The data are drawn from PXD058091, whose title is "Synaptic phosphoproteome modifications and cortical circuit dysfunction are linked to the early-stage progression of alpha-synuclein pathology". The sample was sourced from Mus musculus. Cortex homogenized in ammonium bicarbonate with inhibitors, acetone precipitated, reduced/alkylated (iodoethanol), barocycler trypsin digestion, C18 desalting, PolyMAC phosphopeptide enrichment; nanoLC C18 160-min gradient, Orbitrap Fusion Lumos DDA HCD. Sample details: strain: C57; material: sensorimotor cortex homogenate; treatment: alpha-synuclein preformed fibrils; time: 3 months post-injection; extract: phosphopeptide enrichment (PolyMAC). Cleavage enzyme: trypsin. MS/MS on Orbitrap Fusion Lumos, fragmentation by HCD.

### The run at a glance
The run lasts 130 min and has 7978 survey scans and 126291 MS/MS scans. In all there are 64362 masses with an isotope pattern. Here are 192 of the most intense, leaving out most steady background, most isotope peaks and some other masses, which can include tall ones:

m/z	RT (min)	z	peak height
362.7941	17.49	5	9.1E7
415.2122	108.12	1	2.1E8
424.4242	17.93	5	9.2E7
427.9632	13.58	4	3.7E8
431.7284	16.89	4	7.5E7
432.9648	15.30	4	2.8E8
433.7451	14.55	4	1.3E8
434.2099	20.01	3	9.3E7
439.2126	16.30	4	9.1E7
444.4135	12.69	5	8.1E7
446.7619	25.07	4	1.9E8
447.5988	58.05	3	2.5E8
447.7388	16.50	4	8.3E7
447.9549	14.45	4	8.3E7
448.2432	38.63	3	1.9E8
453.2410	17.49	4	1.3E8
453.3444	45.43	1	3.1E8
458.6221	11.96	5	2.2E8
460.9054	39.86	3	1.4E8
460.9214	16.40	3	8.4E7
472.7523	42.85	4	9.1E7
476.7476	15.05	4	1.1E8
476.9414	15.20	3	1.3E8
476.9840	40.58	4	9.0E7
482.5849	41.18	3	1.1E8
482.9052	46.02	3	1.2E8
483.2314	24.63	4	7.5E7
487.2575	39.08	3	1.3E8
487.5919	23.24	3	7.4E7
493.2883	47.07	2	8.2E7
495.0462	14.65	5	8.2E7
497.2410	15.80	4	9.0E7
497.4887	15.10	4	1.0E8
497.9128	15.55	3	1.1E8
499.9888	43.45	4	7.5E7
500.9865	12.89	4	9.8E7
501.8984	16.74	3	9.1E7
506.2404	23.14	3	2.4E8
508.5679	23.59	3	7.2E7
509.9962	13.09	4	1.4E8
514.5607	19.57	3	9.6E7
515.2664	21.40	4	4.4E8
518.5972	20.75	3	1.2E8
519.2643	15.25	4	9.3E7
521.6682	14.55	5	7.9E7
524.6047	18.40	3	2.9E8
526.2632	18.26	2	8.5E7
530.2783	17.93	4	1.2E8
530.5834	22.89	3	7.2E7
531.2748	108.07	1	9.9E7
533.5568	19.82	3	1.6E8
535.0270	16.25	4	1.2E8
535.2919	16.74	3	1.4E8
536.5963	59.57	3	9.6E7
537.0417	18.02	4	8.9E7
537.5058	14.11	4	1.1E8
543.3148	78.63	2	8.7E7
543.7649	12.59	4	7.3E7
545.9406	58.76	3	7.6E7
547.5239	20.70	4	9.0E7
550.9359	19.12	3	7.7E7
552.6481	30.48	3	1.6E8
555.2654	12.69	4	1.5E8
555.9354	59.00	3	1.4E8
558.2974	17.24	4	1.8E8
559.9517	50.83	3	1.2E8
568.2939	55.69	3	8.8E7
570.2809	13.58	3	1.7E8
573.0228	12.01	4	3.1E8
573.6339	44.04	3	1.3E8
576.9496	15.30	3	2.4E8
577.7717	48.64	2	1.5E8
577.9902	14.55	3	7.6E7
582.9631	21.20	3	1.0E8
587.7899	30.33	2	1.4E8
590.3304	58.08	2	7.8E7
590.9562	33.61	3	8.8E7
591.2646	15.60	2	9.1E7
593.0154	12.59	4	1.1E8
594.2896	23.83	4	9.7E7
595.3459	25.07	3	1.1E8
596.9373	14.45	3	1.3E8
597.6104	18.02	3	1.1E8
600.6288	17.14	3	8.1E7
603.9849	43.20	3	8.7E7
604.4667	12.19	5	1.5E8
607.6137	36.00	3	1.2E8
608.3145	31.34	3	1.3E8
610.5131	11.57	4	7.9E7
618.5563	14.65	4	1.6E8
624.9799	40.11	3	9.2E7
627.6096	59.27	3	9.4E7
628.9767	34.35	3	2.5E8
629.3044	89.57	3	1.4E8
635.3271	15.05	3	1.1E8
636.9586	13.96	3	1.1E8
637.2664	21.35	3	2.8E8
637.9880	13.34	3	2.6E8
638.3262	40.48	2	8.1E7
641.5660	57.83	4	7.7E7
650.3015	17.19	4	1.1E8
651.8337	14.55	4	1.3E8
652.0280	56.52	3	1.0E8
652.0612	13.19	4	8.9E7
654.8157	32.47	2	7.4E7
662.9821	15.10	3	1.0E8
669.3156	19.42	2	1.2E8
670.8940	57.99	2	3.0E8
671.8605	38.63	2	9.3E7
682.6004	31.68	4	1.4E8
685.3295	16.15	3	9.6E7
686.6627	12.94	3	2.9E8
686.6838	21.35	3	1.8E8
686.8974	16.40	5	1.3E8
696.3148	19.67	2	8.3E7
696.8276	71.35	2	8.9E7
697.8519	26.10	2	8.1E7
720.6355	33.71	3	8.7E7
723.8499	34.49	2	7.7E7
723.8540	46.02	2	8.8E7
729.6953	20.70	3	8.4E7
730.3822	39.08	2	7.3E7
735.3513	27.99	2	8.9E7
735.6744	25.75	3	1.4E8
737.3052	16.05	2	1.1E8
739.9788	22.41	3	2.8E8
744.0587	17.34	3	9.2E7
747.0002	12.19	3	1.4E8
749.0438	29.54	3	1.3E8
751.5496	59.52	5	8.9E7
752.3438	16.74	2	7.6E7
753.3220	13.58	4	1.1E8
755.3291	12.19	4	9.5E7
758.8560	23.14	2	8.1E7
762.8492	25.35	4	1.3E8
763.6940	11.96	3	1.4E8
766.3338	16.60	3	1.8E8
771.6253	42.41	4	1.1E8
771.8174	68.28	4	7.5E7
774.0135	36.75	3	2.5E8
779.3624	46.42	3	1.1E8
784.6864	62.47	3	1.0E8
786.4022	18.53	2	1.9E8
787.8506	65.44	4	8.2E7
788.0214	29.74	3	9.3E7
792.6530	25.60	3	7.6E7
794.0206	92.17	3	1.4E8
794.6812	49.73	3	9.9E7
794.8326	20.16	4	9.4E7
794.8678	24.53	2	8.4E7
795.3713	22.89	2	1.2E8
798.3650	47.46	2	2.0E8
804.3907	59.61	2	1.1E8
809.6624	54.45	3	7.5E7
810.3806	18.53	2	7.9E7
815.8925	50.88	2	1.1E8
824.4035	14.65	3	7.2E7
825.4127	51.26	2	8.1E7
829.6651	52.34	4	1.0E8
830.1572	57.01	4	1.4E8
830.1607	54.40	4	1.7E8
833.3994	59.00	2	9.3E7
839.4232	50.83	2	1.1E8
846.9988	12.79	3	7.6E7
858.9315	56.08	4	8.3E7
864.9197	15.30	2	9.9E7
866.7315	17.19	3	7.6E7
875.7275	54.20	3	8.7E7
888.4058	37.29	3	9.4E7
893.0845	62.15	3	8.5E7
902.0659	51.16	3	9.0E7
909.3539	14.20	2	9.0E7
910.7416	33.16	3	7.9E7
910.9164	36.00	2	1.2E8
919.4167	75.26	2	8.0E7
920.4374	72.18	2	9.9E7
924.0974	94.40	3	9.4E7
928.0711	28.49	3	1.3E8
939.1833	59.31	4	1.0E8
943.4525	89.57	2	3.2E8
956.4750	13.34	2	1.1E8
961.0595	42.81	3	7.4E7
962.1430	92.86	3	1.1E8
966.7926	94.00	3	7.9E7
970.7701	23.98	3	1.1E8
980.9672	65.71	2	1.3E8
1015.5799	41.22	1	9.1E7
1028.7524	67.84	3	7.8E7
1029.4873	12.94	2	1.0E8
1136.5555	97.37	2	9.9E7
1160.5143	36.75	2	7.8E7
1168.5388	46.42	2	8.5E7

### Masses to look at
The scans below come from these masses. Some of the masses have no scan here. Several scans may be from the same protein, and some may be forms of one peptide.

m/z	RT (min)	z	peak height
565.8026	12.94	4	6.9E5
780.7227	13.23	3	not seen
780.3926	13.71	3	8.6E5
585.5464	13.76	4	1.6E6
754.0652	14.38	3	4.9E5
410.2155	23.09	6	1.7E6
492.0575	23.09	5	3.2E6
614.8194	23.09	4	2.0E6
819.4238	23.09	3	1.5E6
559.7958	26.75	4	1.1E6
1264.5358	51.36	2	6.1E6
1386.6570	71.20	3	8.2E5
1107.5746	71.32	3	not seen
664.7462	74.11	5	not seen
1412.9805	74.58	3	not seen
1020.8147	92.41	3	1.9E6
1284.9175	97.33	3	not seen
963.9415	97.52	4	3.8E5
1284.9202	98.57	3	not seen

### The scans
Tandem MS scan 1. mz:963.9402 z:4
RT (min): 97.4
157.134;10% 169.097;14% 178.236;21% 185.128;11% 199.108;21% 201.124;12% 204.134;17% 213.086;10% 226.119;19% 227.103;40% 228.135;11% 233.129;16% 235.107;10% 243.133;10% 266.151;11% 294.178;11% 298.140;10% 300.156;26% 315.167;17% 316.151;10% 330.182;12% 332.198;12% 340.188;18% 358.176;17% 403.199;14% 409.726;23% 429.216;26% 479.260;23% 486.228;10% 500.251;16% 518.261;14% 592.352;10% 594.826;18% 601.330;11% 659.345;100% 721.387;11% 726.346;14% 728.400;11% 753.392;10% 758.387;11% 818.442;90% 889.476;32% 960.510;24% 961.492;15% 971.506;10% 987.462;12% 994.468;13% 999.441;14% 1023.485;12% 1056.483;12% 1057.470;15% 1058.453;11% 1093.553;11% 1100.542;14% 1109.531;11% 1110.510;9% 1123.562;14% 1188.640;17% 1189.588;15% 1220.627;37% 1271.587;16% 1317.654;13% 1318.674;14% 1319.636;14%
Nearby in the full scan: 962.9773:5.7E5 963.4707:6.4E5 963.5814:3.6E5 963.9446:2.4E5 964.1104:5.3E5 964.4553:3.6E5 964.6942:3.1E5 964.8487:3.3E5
Peak annotations: 157.134 -> a2; 169.097 -> internal-AP; 185.128 -> b2; 199.108 -> internal-PE-CO; 204.134 -> y2; 227.103 -> internal-PE; 235.107 -> internal-YA; 243.133 -> internal-EL; 298.140 -> internal-APE; 300.156 -> b3; 315.167 -> y3-NH3; 332.198 -> y3; 340.188 -> internal-PEL; 358.176 -> internal-PPY; 403.199 -> internal-PYAA; 409.726 -> y7++; 429.216 -> b4-H2O; 479.260 -> y4; 486.228 -> b5-H2O; 500.251 -> internal-PPYAA; 518.261 -> internal-ELFQ; 592.352 -> y5; 659.345 -> y12++; 721.387 -> y6; 818.442 -> y7; 889.476 -> y8; 960.510 -> y9; 1123.562 -> y10; 1220.627 -> y11
Shortlist:
- IADFGFS(ph)NEFTFGNKLDTFC(cam)GSPPYAAPELFQGK - 0.30
- IADFGFSNEFTFGNKLDTFC(cam)GS(ph)PPYAAPELFQGK - 0.30
- IADFGFSNEFT(ph)FGNKLDTFC(cam)GSPPYAAPELFQGK - 0.20
- IADFGFSNEFTFGNKLDT(ph)FC(cam)GSPPYAAPELFQGK - 0.10
From: Serine/threonine-protein kinase MARK2 (Mark2, Q05512)

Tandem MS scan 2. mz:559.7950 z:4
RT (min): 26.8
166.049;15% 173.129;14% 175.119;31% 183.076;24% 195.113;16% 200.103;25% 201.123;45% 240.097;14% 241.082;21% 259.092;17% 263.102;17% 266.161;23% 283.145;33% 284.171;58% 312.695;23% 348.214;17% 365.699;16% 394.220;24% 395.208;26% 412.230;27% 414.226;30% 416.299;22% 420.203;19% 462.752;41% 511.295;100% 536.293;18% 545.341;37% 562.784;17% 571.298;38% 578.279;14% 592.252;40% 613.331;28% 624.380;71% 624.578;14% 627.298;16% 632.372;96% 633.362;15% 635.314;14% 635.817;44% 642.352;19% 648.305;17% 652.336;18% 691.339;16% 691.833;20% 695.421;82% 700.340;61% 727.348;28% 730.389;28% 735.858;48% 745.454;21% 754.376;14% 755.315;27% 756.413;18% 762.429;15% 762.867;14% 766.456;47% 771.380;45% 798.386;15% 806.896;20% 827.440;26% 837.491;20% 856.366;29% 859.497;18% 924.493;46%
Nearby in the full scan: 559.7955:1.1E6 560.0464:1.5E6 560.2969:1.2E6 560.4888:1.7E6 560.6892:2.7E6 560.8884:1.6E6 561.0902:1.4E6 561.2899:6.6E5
Peak annotations: 241.082 -> internal-EE-H2O; 259.092 -> internal-EE; 266.161 -> y2-H2O; 284.171 -> y2; 312.695 -> y5++; 348.214 -> y6++; 394.220 -> y3-H2O; 395.208 -> y3-NH3; 412.230 -> y3; 511.295 -> y4; 562.784 -> b9-NH3++; 571.298 -> b9++; 624.380 -> y5; 627.298 -> b10-NH3++; 635.817 -> b10++; 691.339 -> b11-H2O++; 691.833 -> b11-NH3++; 695.421 -> y6; 700.340 -> b11++; 727.348 -> b12-NH3++; 735.858 -> b12++; 762.867 -> b13-NH3++; 766.456 -> y7; 771.380 -> b13++; 798.386 -> b14-NH3++; 806.896 -> b14++; 837.491 -> y8
Shortlist:
- LKKEEQQQEEEAAALVQHK - 0.99
From: WD repeat-containing protein 91 (Wdr91, Q7TMQ7)

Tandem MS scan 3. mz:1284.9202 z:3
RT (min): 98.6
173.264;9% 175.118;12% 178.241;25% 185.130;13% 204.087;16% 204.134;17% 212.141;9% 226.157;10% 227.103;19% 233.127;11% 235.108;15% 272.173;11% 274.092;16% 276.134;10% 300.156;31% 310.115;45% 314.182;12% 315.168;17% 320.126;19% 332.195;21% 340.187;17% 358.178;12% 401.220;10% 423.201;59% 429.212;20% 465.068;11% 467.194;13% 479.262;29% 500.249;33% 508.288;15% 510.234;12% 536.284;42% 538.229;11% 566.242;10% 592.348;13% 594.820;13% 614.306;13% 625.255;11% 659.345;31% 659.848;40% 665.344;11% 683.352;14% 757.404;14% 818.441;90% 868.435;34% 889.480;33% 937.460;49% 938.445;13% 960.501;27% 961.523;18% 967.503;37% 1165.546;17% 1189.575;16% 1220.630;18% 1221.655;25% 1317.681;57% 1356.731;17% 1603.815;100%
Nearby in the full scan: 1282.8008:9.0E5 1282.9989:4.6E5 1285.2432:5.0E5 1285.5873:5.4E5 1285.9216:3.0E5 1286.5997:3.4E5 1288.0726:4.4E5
Peak annotations: 185.130 -> b2; 204.134 -> y2; 300.156 -> b3; 314.182 -> y3-H2O; 315.168 -> y3-NH3; 320.126 -> internal-DFG; 332.195 -> y3; 340.187 -> internal-PEL; 358.178 -> internal-PPY; 429.212 -> b4-H2O; 467.194 -> internal-DFGF; 479.262 -> y4; 500.249 -> internal-PPYAA; 592.348 -> y5; 659.345 -> y12++; 659.848 -> y12++ M+1; 818.441 -> y7; 889.480 -> y8; 1220.630 -> y11; 1317.681 -> y12
Shortlist:
- IADFGFSNEFTFGNKLDTFC(cam)GS(ph)PPYAAPELFQGK - 0.65
- IADFGFS(ph)NEFTFGNKLDTFC(cam)GSPPYAAPELFQGK - 0.10
- IADFGFSNEFTFGNKLDT(ph)FC(cam)GSPPYAAPELFQGK - 0.10
- IADFGFSNEFT(ph)FGNKLDTFC(cam)GSPPYAAPELFQGK - 0.05
From: Serine/threonine-protein kinase MARK2 (Mark2, Q05512)

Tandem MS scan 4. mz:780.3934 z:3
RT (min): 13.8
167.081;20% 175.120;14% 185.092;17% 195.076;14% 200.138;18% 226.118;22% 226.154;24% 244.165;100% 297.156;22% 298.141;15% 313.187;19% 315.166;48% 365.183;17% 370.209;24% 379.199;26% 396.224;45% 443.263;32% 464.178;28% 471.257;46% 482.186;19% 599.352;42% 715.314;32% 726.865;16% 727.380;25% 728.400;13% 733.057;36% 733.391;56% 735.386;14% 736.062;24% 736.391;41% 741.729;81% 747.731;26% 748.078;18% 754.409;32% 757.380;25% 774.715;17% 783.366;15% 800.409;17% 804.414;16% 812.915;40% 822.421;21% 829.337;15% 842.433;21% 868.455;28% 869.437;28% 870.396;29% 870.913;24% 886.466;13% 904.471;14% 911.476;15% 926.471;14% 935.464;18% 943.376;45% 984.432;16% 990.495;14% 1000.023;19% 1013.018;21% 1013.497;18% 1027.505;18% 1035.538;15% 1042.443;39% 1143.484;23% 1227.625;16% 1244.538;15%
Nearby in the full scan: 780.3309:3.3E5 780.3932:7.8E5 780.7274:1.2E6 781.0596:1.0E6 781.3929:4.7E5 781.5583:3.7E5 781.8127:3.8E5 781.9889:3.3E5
Peak annotations: 200.138 -> b2; 226.154 -> y2-H2O; 244.165 -> y2; 297.156 -> b3-H2O; 298.141 -> b3-NH3; 313.187 -> y3-H3PO4; 315.166 -> b3; 443.263 -> a5; 471.257 -> b5; 599.352 -> b6; 735.386 -> b14++; 747.731 -> p-H3PO4+++; 774.715 -> p-NH3+++; 783.366 -> y7; 822.421 -> b16++; 870.396 -> y8; 870.913 -> y16++; 886.466 -> y9-H3PO4; 984.432 -> y9; 1227.625 -> b12
Shortlist:
- KADGVKPQTNSTKNSSAITS(ph)PK - 0.95
From: Calcium/calmodulin-dependent protein kinase type II subunit beta (Camk2b, P28652)

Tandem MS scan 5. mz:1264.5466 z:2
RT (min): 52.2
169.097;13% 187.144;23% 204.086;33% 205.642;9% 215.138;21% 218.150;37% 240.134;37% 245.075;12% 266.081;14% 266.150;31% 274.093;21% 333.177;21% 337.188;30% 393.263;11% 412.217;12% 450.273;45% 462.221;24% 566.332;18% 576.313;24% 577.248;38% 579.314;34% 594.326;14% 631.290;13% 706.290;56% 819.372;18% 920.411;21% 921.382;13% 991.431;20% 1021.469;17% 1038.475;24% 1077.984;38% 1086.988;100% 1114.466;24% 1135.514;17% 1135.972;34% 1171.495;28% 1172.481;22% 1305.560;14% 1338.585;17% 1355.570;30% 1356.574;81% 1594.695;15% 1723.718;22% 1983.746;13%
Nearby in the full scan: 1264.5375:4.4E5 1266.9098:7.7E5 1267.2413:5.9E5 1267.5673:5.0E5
Peak annotations: 169.097 -> internal-PA; 187.144 -> internal-TI-CO; 215.138 -> internal-TI; 218.150 -> y2; 240.134 -> b3-H2O; 245.075 -> internal-ED; 266.150 -> internal-PPA; 333.177 -> y3; 337.188 -> b4-H2O; 450.273 -> internal-PPAAL; 462.221 -> y4; 566.332 -> a7; 576.313 -> b7-H2O; 577.248 -> y5; 579.314 -> internal-PPAALE; 594.326 -> b7; 706.290 -> y6; 819.372 -> y7; 920.411 -> y8; 1021.469 -> y9; 1038.475 -> y20-H3PO4++; 1086.988 -> y21-H3PO4++; 1135.514 -> y10; 1135.972 -> y21++; 1723.718 -> y16-H3PO4
Shortlist:
- GSLPPAALESSDS(ph)TNTTIEDEDAK - 0.55
- GSLPPAALESSDST(ph)NTTIEDEDAK - 0.15
- GSLPPAALESS(ph)DSTNTTIEDEDAK - 0.15
- GSLPPAALES(ph)SDSTNTTIEDEDAK - 0.10
From: a variant or close relative of Calcium/calmodulin-dependent protein kinase type II subunit beta (Camk2b, P28652)

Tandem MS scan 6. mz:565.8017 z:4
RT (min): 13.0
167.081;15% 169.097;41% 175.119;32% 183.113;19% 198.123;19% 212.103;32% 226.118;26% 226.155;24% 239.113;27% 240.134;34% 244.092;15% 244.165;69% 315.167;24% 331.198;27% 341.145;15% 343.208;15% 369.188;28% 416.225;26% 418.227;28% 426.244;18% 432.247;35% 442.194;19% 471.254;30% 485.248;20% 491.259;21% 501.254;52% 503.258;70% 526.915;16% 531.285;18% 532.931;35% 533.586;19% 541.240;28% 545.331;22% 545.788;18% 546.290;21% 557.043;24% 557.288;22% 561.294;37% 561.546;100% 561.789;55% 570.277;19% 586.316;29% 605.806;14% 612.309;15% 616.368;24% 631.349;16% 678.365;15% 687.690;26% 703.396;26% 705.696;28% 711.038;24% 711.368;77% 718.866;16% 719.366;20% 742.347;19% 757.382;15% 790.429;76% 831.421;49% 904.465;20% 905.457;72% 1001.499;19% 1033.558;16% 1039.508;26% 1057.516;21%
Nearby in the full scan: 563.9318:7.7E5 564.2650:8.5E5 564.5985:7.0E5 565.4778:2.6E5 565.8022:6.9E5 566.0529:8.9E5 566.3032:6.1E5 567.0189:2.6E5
Against scan 4, this peptide measures about 78.98 Da lighter. Recurring here: that scan's b3, b5 and y2. Shifted by that mass, divided by the ion's charge: that scan's y9 to 905.457, y16++ to 831.421.
Peak annotations: 183.113 -> b2-NH3; 198.123 -> internal-PQ-CO; 226.118 -> internal-PQ; 226.155 -> y2-H2O; 244.092 -> internal-ADG; 244.165 -> y2; 315.167 -> b3; 331.198 -> y3; 432.247 -> y4; 471.254 -> b5; 545.331 -> y5; 561.294 -> p-H2O++++; 561.546 -> p-NH3++++; 605.806 -> b12-NH3++; 616.368 -> y6; 678.365 -> b13++; 687.690 -> y20+++; 703.396 -> y7; 711.368 -> y21+++; 718.866 -> y14++; 719.366 -> y14++ M+1; 790.429 -> y8; 831.421 -> y16++; 905.457 -> y9; 1033.558 -> y10
Shortlist:
- KADGVKPQTNSTKN(deam)SSAITSPK - 0.98
From: Calcium/calmodulin-dependent protein kinase type II subunit beta (Camk2b, P28652)

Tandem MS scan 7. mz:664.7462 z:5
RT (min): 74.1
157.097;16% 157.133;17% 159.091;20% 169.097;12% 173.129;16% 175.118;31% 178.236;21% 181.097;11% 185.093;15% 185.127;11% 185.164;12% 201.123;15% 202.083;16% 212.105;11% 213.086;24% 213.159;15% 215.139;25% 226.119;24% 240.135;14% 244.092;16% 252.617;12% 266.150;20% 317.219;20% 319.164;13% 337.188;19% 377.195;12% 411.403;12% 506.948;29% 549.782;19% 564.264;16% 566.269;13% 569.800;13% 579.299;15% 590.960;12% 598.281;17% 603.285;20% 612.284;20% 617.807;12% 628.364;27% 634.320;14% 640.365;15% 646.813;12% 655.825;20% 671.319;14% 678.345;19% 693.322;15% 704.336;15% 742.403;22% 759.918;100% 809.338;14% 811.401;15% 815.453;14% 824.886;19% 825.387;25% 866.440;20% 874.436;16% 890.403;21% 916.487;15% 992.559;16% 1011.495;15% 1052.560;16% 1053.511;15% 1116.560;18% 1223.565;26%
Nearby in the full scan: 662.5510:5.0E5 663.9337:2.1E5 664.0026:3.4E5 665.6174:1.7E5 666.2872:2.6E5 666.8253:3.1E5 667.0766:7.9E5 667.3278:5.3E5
Peak annotations: 202.083 -> b2; 240.135 -> internal-PAA; 266.150 -> internal-PPA; 317.219 -> y3; 337.188 -> internal-PPAA; 506.948 -> y14+++; 603.285 -> b12-H2O++; 612.284 -> b12++; 628.364 -> y6; 640.365 -> internal-PQTTVI; 742.403 -> y7; 759.918 -> y14++; 916.487 -> y17++; 992.559 -> y9; 1223.565 -> b12
Shortlist:
- NSSAITS(ph)PKGSLPPAALEPQTTVIHNPVDGIK - 0.50
- NSS(ph)AITSPKGSLPPAALEPQTTVIHNPVDGIK - 0.15
- NSSAIT(ph)SPKGSLPPAALEPQTTVIHNPVDGIK - 0.10
- NSSAITSPKGS(ph)LPPAALEPQTTVIHNPVDGIK - 0.05
- something unlisted - 0.20
From: Calcium/calmodulin-dependent protein kinase type II subunit beta (Camk2b, P28652)

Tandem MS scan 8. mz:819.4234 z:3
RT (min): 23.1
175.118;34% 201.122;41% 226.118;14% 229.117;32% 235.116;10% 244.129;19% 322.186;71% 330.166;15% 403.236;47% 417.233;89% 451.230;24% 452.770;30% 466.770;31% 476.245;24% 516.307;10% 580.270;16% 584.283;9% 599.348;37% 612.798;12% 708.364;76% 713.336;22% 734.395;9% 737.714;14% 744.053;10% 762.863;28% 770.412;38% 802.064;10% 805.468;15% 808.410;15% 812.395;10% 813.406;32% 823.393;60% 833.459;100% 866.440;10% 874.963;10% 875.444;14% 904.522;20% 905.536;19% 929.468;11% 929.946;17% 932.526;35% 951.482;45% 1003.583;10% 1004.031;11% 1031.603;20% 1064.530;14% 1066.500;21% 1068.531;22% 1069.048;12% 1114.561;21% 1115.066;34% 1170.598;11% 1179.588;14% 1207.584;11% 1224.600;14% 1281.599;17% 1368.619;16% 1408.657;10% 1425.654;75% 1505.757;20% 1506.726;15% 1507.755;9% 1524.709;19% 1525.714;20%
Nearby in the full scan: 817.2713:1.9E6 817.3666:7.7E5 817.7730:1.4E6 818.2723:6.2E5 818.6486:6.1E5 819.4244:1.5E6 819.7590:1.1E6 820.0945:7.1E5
Peak annotations: 175.118 -> y1; 201.122 -> a2; 226.118 -> y3++; 229.117 -> b2; 235.116 -> internal-PH; 244.129 -> internal-DK; 322.186 -> y2; 330.166 -> b3; 417.233 -> b7++; 451.230 -> y3; 466.770 -> b8++; 476.245 -> y7++; 516.307 -> b9++; 580.270 -> y4; 584.283 -> y9++; 599.348 -> b5; 612.798 -> y10++; 708.364 -> y5; 713.336 -> y13++; 762.863 -> y14++; 805.468 -> a7; 812.395 -> y15++; 813.406 -> p-H2O+++; 823.393 -> y6; 833.459 -> b7; 866.440 -> b17-NH3++; 874.963 -> b17++; 929.468 -> y17++; 932.526 -> b8; 951.482 -> y7; 1031.603 -> b9; 1066.500 -> y8; 1114.561 -> y20++; 1115.066 -> y20++ M+1; 1170.598 -> y21-NH3++; 1224.600 -> y10; 1281.599 -> y11; 1368.619 -> y12; 1408.657 -> y13-NH3; 1425.654 -> y13; 1505.757 -> b15; 1506.726 -> y14-H2O; 1524.709 -> y14; 1525.714 -> y14 M+1
Shortlist:
- VETLRPHVVGSGGTDKDKEEFR - 0.99
From: Serine/threonine-protein kinase MARK2 (Mark2, Q05512)

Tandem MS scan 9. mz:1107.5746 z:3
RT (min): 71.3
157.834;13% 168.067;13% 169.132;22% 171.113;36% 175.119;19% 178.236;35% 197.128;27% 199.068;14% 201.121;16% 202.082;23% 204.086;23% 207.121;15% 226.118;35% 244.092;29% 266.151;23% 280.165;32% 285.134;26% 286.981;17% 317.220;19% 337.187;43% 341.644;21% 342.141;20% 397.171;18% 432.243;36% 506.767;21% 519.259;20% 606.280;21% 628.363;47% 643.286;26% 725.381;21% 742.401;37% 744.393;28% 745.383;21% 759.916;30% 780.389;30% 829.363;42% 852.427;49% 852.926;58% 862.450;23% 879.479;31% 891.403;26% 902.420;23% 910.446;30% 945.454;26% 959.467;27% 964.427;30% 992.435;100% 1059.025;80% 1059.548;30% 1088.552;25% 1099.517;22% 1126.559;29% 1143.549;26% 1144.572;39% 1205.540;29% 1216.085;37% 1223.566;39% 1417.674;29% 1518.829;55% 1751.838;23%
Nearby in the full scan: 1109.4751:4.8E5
Peak annotations: 202.082 -> b2; 266.151 -> internal-PPA; 317.220 -> y3; 337.187 -> internal-PPAA; 342.141 -> b4-H3PO4; 432.243 -> y4; 628.363 -> y6; 725.381 -> y7-NH3; 742.401 -> y7; 759.916 -> y14++; 780.389 -> b16++; 862.450 -> y8-NH3; 879.479 -> y8; 1205.540 -> b12-H2O; 1223.566 -> b12; 1417.674 -> b14; 1518.829 -> y14
Shortlist:
- NSS(ph)AITSPKGSLPPAALEPQTTVIHNPVDGIK as its M+1 isotope - 0.40
- NSSAITS(ph)PKGSLPPAALEPQTTVIHNPVDGIK as its M+1 isotope - 0.35
- NSSAIT(ph)SPKGSLPPAALEPQTTVIHNPVDGIK as its M+1 isotope - 0.05
- something unlisted - 0.20
From: Calcium/calmodulin-dependent protein kinase type II subunit beta (Camk2b, P28652)

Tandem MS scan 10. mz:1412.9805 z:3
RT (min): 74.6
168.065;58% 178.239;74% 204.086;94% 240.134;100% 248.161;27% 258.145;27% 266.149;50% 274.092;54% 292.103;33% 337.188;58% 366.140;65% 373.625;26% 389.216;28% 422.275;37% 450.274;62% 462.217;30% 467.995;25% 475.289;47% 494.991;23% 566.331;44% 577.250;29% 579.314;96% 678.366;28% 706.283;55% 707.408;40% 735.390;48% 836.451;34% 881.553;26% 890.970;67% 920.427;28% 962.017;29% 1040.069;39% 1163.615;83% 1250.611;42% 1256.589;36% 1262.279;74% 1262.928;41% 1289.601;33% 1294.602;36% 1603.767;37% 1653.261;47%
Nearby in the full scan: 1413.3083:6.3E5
Peak annotations: none
Shortlist: unidentified

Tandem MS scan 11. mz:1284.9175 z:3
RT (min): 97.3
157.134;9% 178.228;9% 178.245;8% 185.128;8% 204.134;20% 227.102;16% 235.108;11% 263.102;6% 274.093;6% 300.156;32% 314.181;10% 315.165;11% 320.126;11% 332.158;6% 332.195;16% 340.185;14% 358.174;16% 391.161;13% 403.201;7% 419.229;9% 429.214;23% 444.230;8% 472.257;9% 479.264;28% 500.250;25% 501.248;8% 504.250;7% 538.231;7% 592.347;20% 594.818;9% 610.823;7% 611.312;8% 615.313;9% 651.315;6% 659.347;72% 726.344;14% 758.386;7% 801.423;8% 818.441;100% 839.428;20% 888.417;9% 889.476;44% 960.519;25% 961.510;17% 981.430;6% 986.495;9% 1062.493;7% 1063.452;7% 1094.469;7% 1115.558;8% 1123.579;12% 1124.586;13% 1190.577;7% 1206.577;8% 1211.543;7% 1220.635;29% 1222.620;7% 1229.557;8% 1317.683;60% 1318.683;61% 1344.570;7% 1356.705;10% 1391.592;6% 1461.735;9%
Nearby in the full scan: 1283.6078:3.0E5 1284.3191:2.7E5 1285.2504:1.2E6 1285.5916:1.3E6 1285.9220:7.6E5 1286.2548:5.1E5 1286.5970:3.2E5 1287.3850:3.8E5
Peak annotations: 157.134 -> a2; 185.128 -> b2; 204.134 -> y2; 227.102 -> internal-PE; 235.108 -> internal-FS; 263.102 -> internal-DF; 300.156 -> b3; 314.181 -> y3-H2O; 315.165 -> y3-NH3; 320.126 -> internal-DFG; 332.195 -> y3; 340.185 -> internal-PEL; 391.161 -> internal-NEF; 403.201 -> internal-PYAA; 429.214 -> b4-H2O; 472.257 -> y9-NH3++; 479.264 -> y4; 500.250 -> internal-PPYAA; 504.250 -> b5; 538.231 -> internal-KLDT(ph); 592.347 -> y5; 610.823 -> y11++; 615.313 -> internal-PELFQ; 651.315 -> b6; 659.347 -> y12++; 801.423 -> y7-NH3; 818.441 -> y7; 889.476 -> y8; 960.519 -> y9; 981.430 -> b9; 1123.579 -> y10; 1124.586 -> y10 M+1; 1211.543 -> b11-H2O; 1220.635 -> y11; 1229.557 -> b11; 1317.683 -> y12; 1318.683 -> y12 M+1; 1461.735 -> y14
Shortlist:
- IADFGFSNEFTFGNKLDT(ph)FC(cam)GSPPYAAPELFQGK - 0.70
- IADFGFSNEFTFGNKLDTFC(cam)GS(ph)PPYAAPELFQGK - 0.20
- IADFGFSNEFT(ph)FGNKLDTFC(cam)GSPPYAAPELFQGK - 0.10
From: Serine/threonine-protein kinase MARK2 (Mark2, Q05512)

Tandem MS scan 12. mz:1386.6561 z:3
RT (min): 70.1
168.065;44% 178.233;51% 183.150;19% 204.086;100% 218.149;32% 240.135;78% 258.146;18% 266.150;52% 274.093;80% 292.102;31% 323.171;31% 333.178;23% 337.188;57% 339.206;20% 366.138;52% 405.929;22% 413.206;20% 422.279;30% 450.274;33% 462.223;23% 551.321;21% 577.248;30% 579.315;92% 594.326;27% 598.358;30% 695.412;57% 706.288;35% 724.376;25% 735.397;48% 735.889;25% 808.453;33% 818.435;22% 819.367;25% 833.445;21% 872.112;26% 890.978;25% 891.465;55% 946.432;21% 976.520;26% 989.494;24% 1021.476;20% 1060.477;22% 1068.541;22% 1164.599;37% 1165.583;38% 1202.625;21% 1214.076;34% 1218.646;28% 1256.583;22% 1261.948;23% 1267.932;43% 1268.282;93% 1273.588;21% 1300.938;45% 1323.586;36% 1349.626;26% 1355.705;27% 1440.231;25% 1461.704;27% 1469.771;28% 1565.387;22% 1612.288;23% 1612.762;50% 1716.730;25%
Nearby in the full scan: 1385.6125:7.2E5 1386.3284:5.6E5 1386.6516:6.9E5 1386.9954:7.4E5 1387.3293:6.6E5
Peak annotations: 218.149 -> y2; 240.135 -> b3-H2O; 258.146 -> b3; 266.150 -> internal-PPA; 333.178 -> y3; 337.188 -> b4-H2O; 450.274 -> internal-PPAAL; 462.223 -> y4; 577.248 -> y5; 579.315 -> internal-PPAALE; 594.326 -> b7; 706.288 -> y6; 818.435 -> b9-H2O; 819.367 -> y7; 1021.476 -> y9; 1323.586 -> y12; 1612.288 -> y30-H3PO4++
Shortlist:
- GSLPPAALEPQTTVIHNPVDGIKES(ph)SDSTNTTIEDEDAK as its M+1 isotope - 0.30
- GSLPPAALEPQTTVIHNPVDGIKESS(ph)DSTNTTIEDEDAK as its M+1 isotope - 0.15
- GSLPPAALEPQTT(ph)VIHNPVDGIKESSDSTNTTIEDEDAK as its M+1 isotope - 0.15
- GSLPPAALEPQT(ph)TVIHNPVDGIKESSDSTNTTIEDEDAK as its M+1 isotope - 0.15
- something unlisted - 0.25
From: Calcium/calmodulin-dependent protein kinase type II subunit beta (Camk2b, P28652), if the peptide is right

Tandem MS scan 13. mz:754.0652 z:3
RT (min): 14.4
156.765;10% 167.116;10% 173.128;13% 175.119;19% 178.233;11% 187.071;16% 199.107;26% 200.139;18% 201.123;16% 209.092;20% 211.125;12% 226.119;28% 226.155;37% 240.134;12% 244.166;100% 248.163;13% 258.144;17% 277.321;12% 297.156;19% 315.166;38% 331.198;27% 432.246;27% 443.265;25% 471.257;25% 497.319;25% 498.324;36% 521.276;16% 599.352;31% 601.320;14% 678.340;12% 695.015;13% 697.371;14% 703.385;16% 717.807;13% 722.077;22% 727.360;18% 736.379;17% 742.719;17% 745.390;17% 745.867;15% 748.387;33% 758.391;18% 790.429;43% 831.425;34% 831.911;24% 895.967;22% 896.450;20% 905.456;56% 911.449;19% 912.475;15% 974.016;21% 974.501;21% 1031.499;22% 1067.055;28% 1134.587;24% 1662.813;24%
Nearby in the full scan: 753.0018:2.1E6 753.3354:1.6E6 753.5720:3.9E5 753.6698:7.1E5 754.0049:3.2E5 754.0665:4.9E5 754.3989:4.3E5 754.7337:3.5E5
Same neutral mass as scan 6, in a different charge state. Recurring here: scan 6's b3, b5, y2, y3, y4, y8, y9 and y16++.
Peak annotations: 187.071 -> internal-AD; 200.139 -> b2; 226.119 -> internal-PQ; 226.155 -> y2-H2O; 244.166 -> y2; 297.156 -> b3-H2O; 315.166 -> b3; 331.198 -> y3; 432.246 -> y4; 471.257 -> b5; 599.352 -> b6; 727.360 -> b14-NH3++; 748.387 -> p-NH3+++; 790.429 -> y8; 831.425 -> y16++; 905.456 -> y9
Shortlist:
- KADGVKPQTNSTKN(deam)SSAITSPK - 0.98
From: Calcium/calmodulin-dependent protein kinase type II subunit beta (Camk2b, P28652)

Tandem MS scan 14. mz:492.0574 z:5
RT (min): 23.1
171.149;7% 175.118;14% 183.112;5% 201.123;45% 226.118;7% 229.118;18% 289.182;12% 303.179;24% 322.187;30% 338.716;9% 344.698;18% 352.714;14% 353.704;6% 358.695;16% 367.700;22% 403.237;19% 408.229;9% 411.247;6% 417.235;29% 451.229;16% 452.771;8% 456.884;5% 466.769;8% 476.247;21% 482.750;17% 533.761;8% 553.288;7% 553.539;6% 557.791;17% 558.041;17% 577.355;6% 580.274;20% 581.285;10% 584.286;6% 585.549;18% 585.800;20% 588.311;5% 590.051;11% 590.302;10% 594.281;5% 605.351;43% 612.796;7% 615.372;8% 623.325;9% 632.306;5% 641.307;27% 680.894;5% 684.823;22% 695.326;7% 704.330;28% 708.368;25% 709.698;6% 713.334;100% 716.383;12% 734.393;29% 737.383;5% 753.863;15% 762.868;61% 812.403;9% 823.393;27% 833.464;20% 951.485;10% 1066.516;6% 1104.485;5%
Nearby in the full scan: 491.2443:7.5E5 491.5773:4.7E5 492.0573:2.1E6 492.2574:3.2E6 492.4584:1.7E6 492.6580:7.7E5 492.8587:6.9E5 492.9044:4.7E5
The same neutral mass as scan 8, in a different charge state and at about the same time. The peaks in common include that scan's y7, y7++, y8, y9++, y10++, y13++, y14++ and y15++.
Peak annotations: 175.118 -> y1; 201.123 -> a2; 226.118 -> y3++; 229.118 -> b2; 322.187 -> y2; 408.229 -> b7-H2O++; 417.235 -> b7++; 451.229 -> y3; 456.884 -> y12+++; 466.769 -> b8++; 476.247 -> y7++; 533.761 -> y8++; 580.274 -> y4; 584.286 -> y9++; 612.796 -> y10++; 632.306 -> y11-H2O++; 641.307 -> y11++; 684.823 -> y12++; 704.330 -> y13-H2O++; 708.368 -> y5; 709.698 -> y19+++; 713.334 -> y13++; 753.863 -> y14-H2O++; 762.868 -> y14++; 812.403 -> y15++; 823.393 -> y6; 833.464 -> b7; 951.485 -> y7; 1066.516 -> y8
Shortlist:
- VETLRPHVVGSGGTDKDKEEFR - 0.99
From: Serine/threonine-protein kinase MARK2 (Mark2, Q05512)

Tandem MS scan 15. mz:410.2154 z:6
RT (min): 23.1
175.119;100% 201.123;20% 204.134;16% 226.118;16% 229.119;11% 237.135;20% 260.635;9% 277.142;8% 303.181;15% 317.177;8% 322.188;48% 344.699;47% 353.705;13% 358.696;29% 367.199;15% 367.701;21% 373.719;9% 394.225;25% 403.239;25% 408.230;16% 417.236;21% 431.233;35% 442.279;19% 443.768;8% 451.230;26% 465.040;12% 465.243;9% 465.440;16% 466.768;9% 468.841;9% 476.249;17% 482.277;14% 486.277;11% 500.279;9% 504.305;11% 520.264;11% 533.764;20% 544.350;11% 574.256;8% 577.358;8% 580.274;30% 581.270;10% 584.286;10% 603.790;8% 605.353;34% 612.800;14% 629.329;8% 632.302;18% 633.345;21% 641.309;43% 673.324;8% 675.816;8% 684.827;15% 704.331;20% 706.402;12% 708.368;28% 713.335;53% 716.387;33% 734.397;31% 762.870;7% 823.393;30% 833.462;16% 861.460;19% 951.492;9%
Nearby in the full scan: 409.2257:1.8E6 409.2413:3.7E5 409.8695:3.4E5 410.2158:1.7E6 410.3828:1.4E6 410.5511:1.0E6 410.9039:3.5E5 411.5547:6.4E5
The same neutral mass as scan 8, at another charge and at about the same time. The peaks in common include scan 8's y5, y6, y7, y7++, y9++, y10++, y13++ and y14++.
Peak annotations: 175.119 -> y1; 201.123 -> a2; 226.118 -> y3++; 229.119 -> b2; 237.135 -> internal-HV; 322.188 -> y2; 408.230 -> b7-H2O++; 417.236 -> b7++; 451.230 -> y3; 466.768 -> b8++; 476.249 -> y7++; 504.305 -> internal-LRPH; 533.764 -> y8++; 580.274 -> y4; 584.286 -> y9++; 603.790 -> y10-H2O++; 612.800 -> y10++; 632.302 -> y11-H2O++; 641.309 -> y11++; 675.816 -> y12-H2O++; 684.827 -> y12++; 704.331 -> y13-H2O++; 708.368 -> y5; 713.335 -> y13++; 762.870 -> y14++; 823.393 -> y6; 833.462 -> b7; 951.492 -> y7
Shortlist:
- VETLRPHVVGSGGTDKDKEEFR - 0.99
From: Serine/threonine-protein kinase MARK2 (Mark2, Q05512)

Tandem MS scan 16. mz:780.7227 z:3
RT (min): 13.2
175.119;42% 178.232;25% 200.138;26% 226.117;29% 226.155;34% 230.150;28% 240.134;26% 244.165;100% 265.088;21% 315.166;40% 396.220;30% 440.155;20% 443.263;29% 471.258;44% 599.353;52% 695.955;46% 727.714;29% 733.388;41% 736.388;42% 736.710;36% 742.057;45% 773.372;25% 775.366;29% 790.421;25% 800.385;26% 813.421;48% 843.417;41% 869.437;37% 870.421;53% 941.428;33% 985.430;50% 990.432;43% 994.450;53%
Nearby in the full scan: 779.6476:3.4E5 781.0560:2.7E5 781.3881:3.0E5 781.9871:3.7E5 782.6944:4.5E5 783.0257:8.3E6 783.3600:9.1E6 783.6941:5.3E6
Peak annotations: 200.138 -> b2; 226.155 -> y2-H2O; 244.165 -> y2; 315.166 -> b3; 443.263 -> a5; 471.258 -> b5; 599.353 -> b6; 775.366 -> b14++; 790.421 -> y8; 813.421 -> b16-H3PO4++
Shortlist:
- KADGVKPQTNST(ph)KNSSAITSPK as its M+1 isotope - 0.15
- KADGVKPQTNS(ph)TKNSSAITSPK as its M+1 isotope - 0.15
- KADGVKPQTNSTKNSSAITS(ph)PK as its M+1 isotope - 0.10
- KADGVKPQT(ph)NSTKNSSAITSPK as its M+1 isotope - 0.10
- something unlisted - 0.50
From: Calcium/calmodulin-dependent protein kinase type II subunit beta (Camk2b, P28652), if the peptide is right

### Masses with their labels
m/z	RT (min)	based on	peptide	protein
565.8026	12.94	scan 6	KADGVKPQTNSTKN(deam)SSAITSPK	Camk2b
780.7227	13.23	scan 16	KADGVKPQTNST(ph)KNSSAITSPK as its M+1 isotope (only a guess)	Camk2b, if the peptide is right
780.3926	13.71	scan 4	KADGVKPQTNSTKNSSAITS(ph)PK	Camk2b
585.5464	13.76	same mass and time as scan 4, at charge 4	KADGVKPQTNSTKNSSAITS(ph)PK	Camk2b
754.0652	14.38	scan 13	KADGVKPQTNSTKN(deam)SSAITSPK	Camk2b
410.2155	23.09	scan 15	VETLRPHVVGSGGTDKDKEEFR	Mark2
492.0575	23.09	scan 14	VETLRPHVVGSGGTDKDKEEFR	Mark2
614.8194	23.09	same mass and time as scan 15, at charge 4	VETLRPHVVGSGGTDKDKEEFR	Mark2
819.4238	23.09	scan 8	VETLRPHVVGSGGTDKDKEEFR	Mark2
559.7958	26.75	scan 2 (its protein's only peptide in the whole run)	LKKEEQQQEEEAAALVQHK	Wdr91 (rests on one peptide)
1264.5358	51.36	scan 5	GSLPPAALESSDS(ph)TNTTIEDEDAK (site uncertain)	a variant or close relative of Camk2b
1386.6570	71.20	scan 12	GSLPPAALEPQTTVIHNPVDGIKES(ph)SDSTNTTIEDEDAK as its M+1 isotope (only a guess)	Camk2b, if the peptide is right
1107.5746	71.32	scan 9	NSS(ph)AITSPKGSLPPAALEPQTTVIHNPVDGIK as its M+1 isotope (site uncertain)	Camk2b
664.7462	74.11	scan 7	NSSAITS(ph)PKGSLPPAALEPQTTVIHNPVDGIK (site uncertain)	Camk2b
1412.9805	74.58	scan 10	unlabelled	-
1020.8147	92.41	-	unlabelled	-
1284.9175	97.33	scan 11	IADFGFSNEFTFGNKLDT(ph)FC(cam)GSPPYAAPELFQGK (site uncertain)	Mark2
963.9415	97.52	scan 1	IADFGFS(ph)NEFTFGNKLDTFC(cam)GSPPYAAPELFQGK (site uncertain)	Mark2
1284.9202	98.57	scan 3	IADFGFSNEFTFGNKLDTFC(cam)GS(ph)PPYAAPELFQGK (site uncertain)	Mark2

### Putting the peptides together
- Scans 1, 3, 8, 11, 14 and 15: 2 peptides of Serine/threonine-protein kinase MARK2 (Mark2, Q05512). These scans cover residues 191-224 and 653-674 of its 776 residues.
- Scans 4, 5, 6, 7, 9 and 13: 3 peptides of Calcium/calmodulin-dependent protein kinase type II subunit beta (Camk2b, P28652) or of its close relatives. Scans 12 and 16 may belong here too.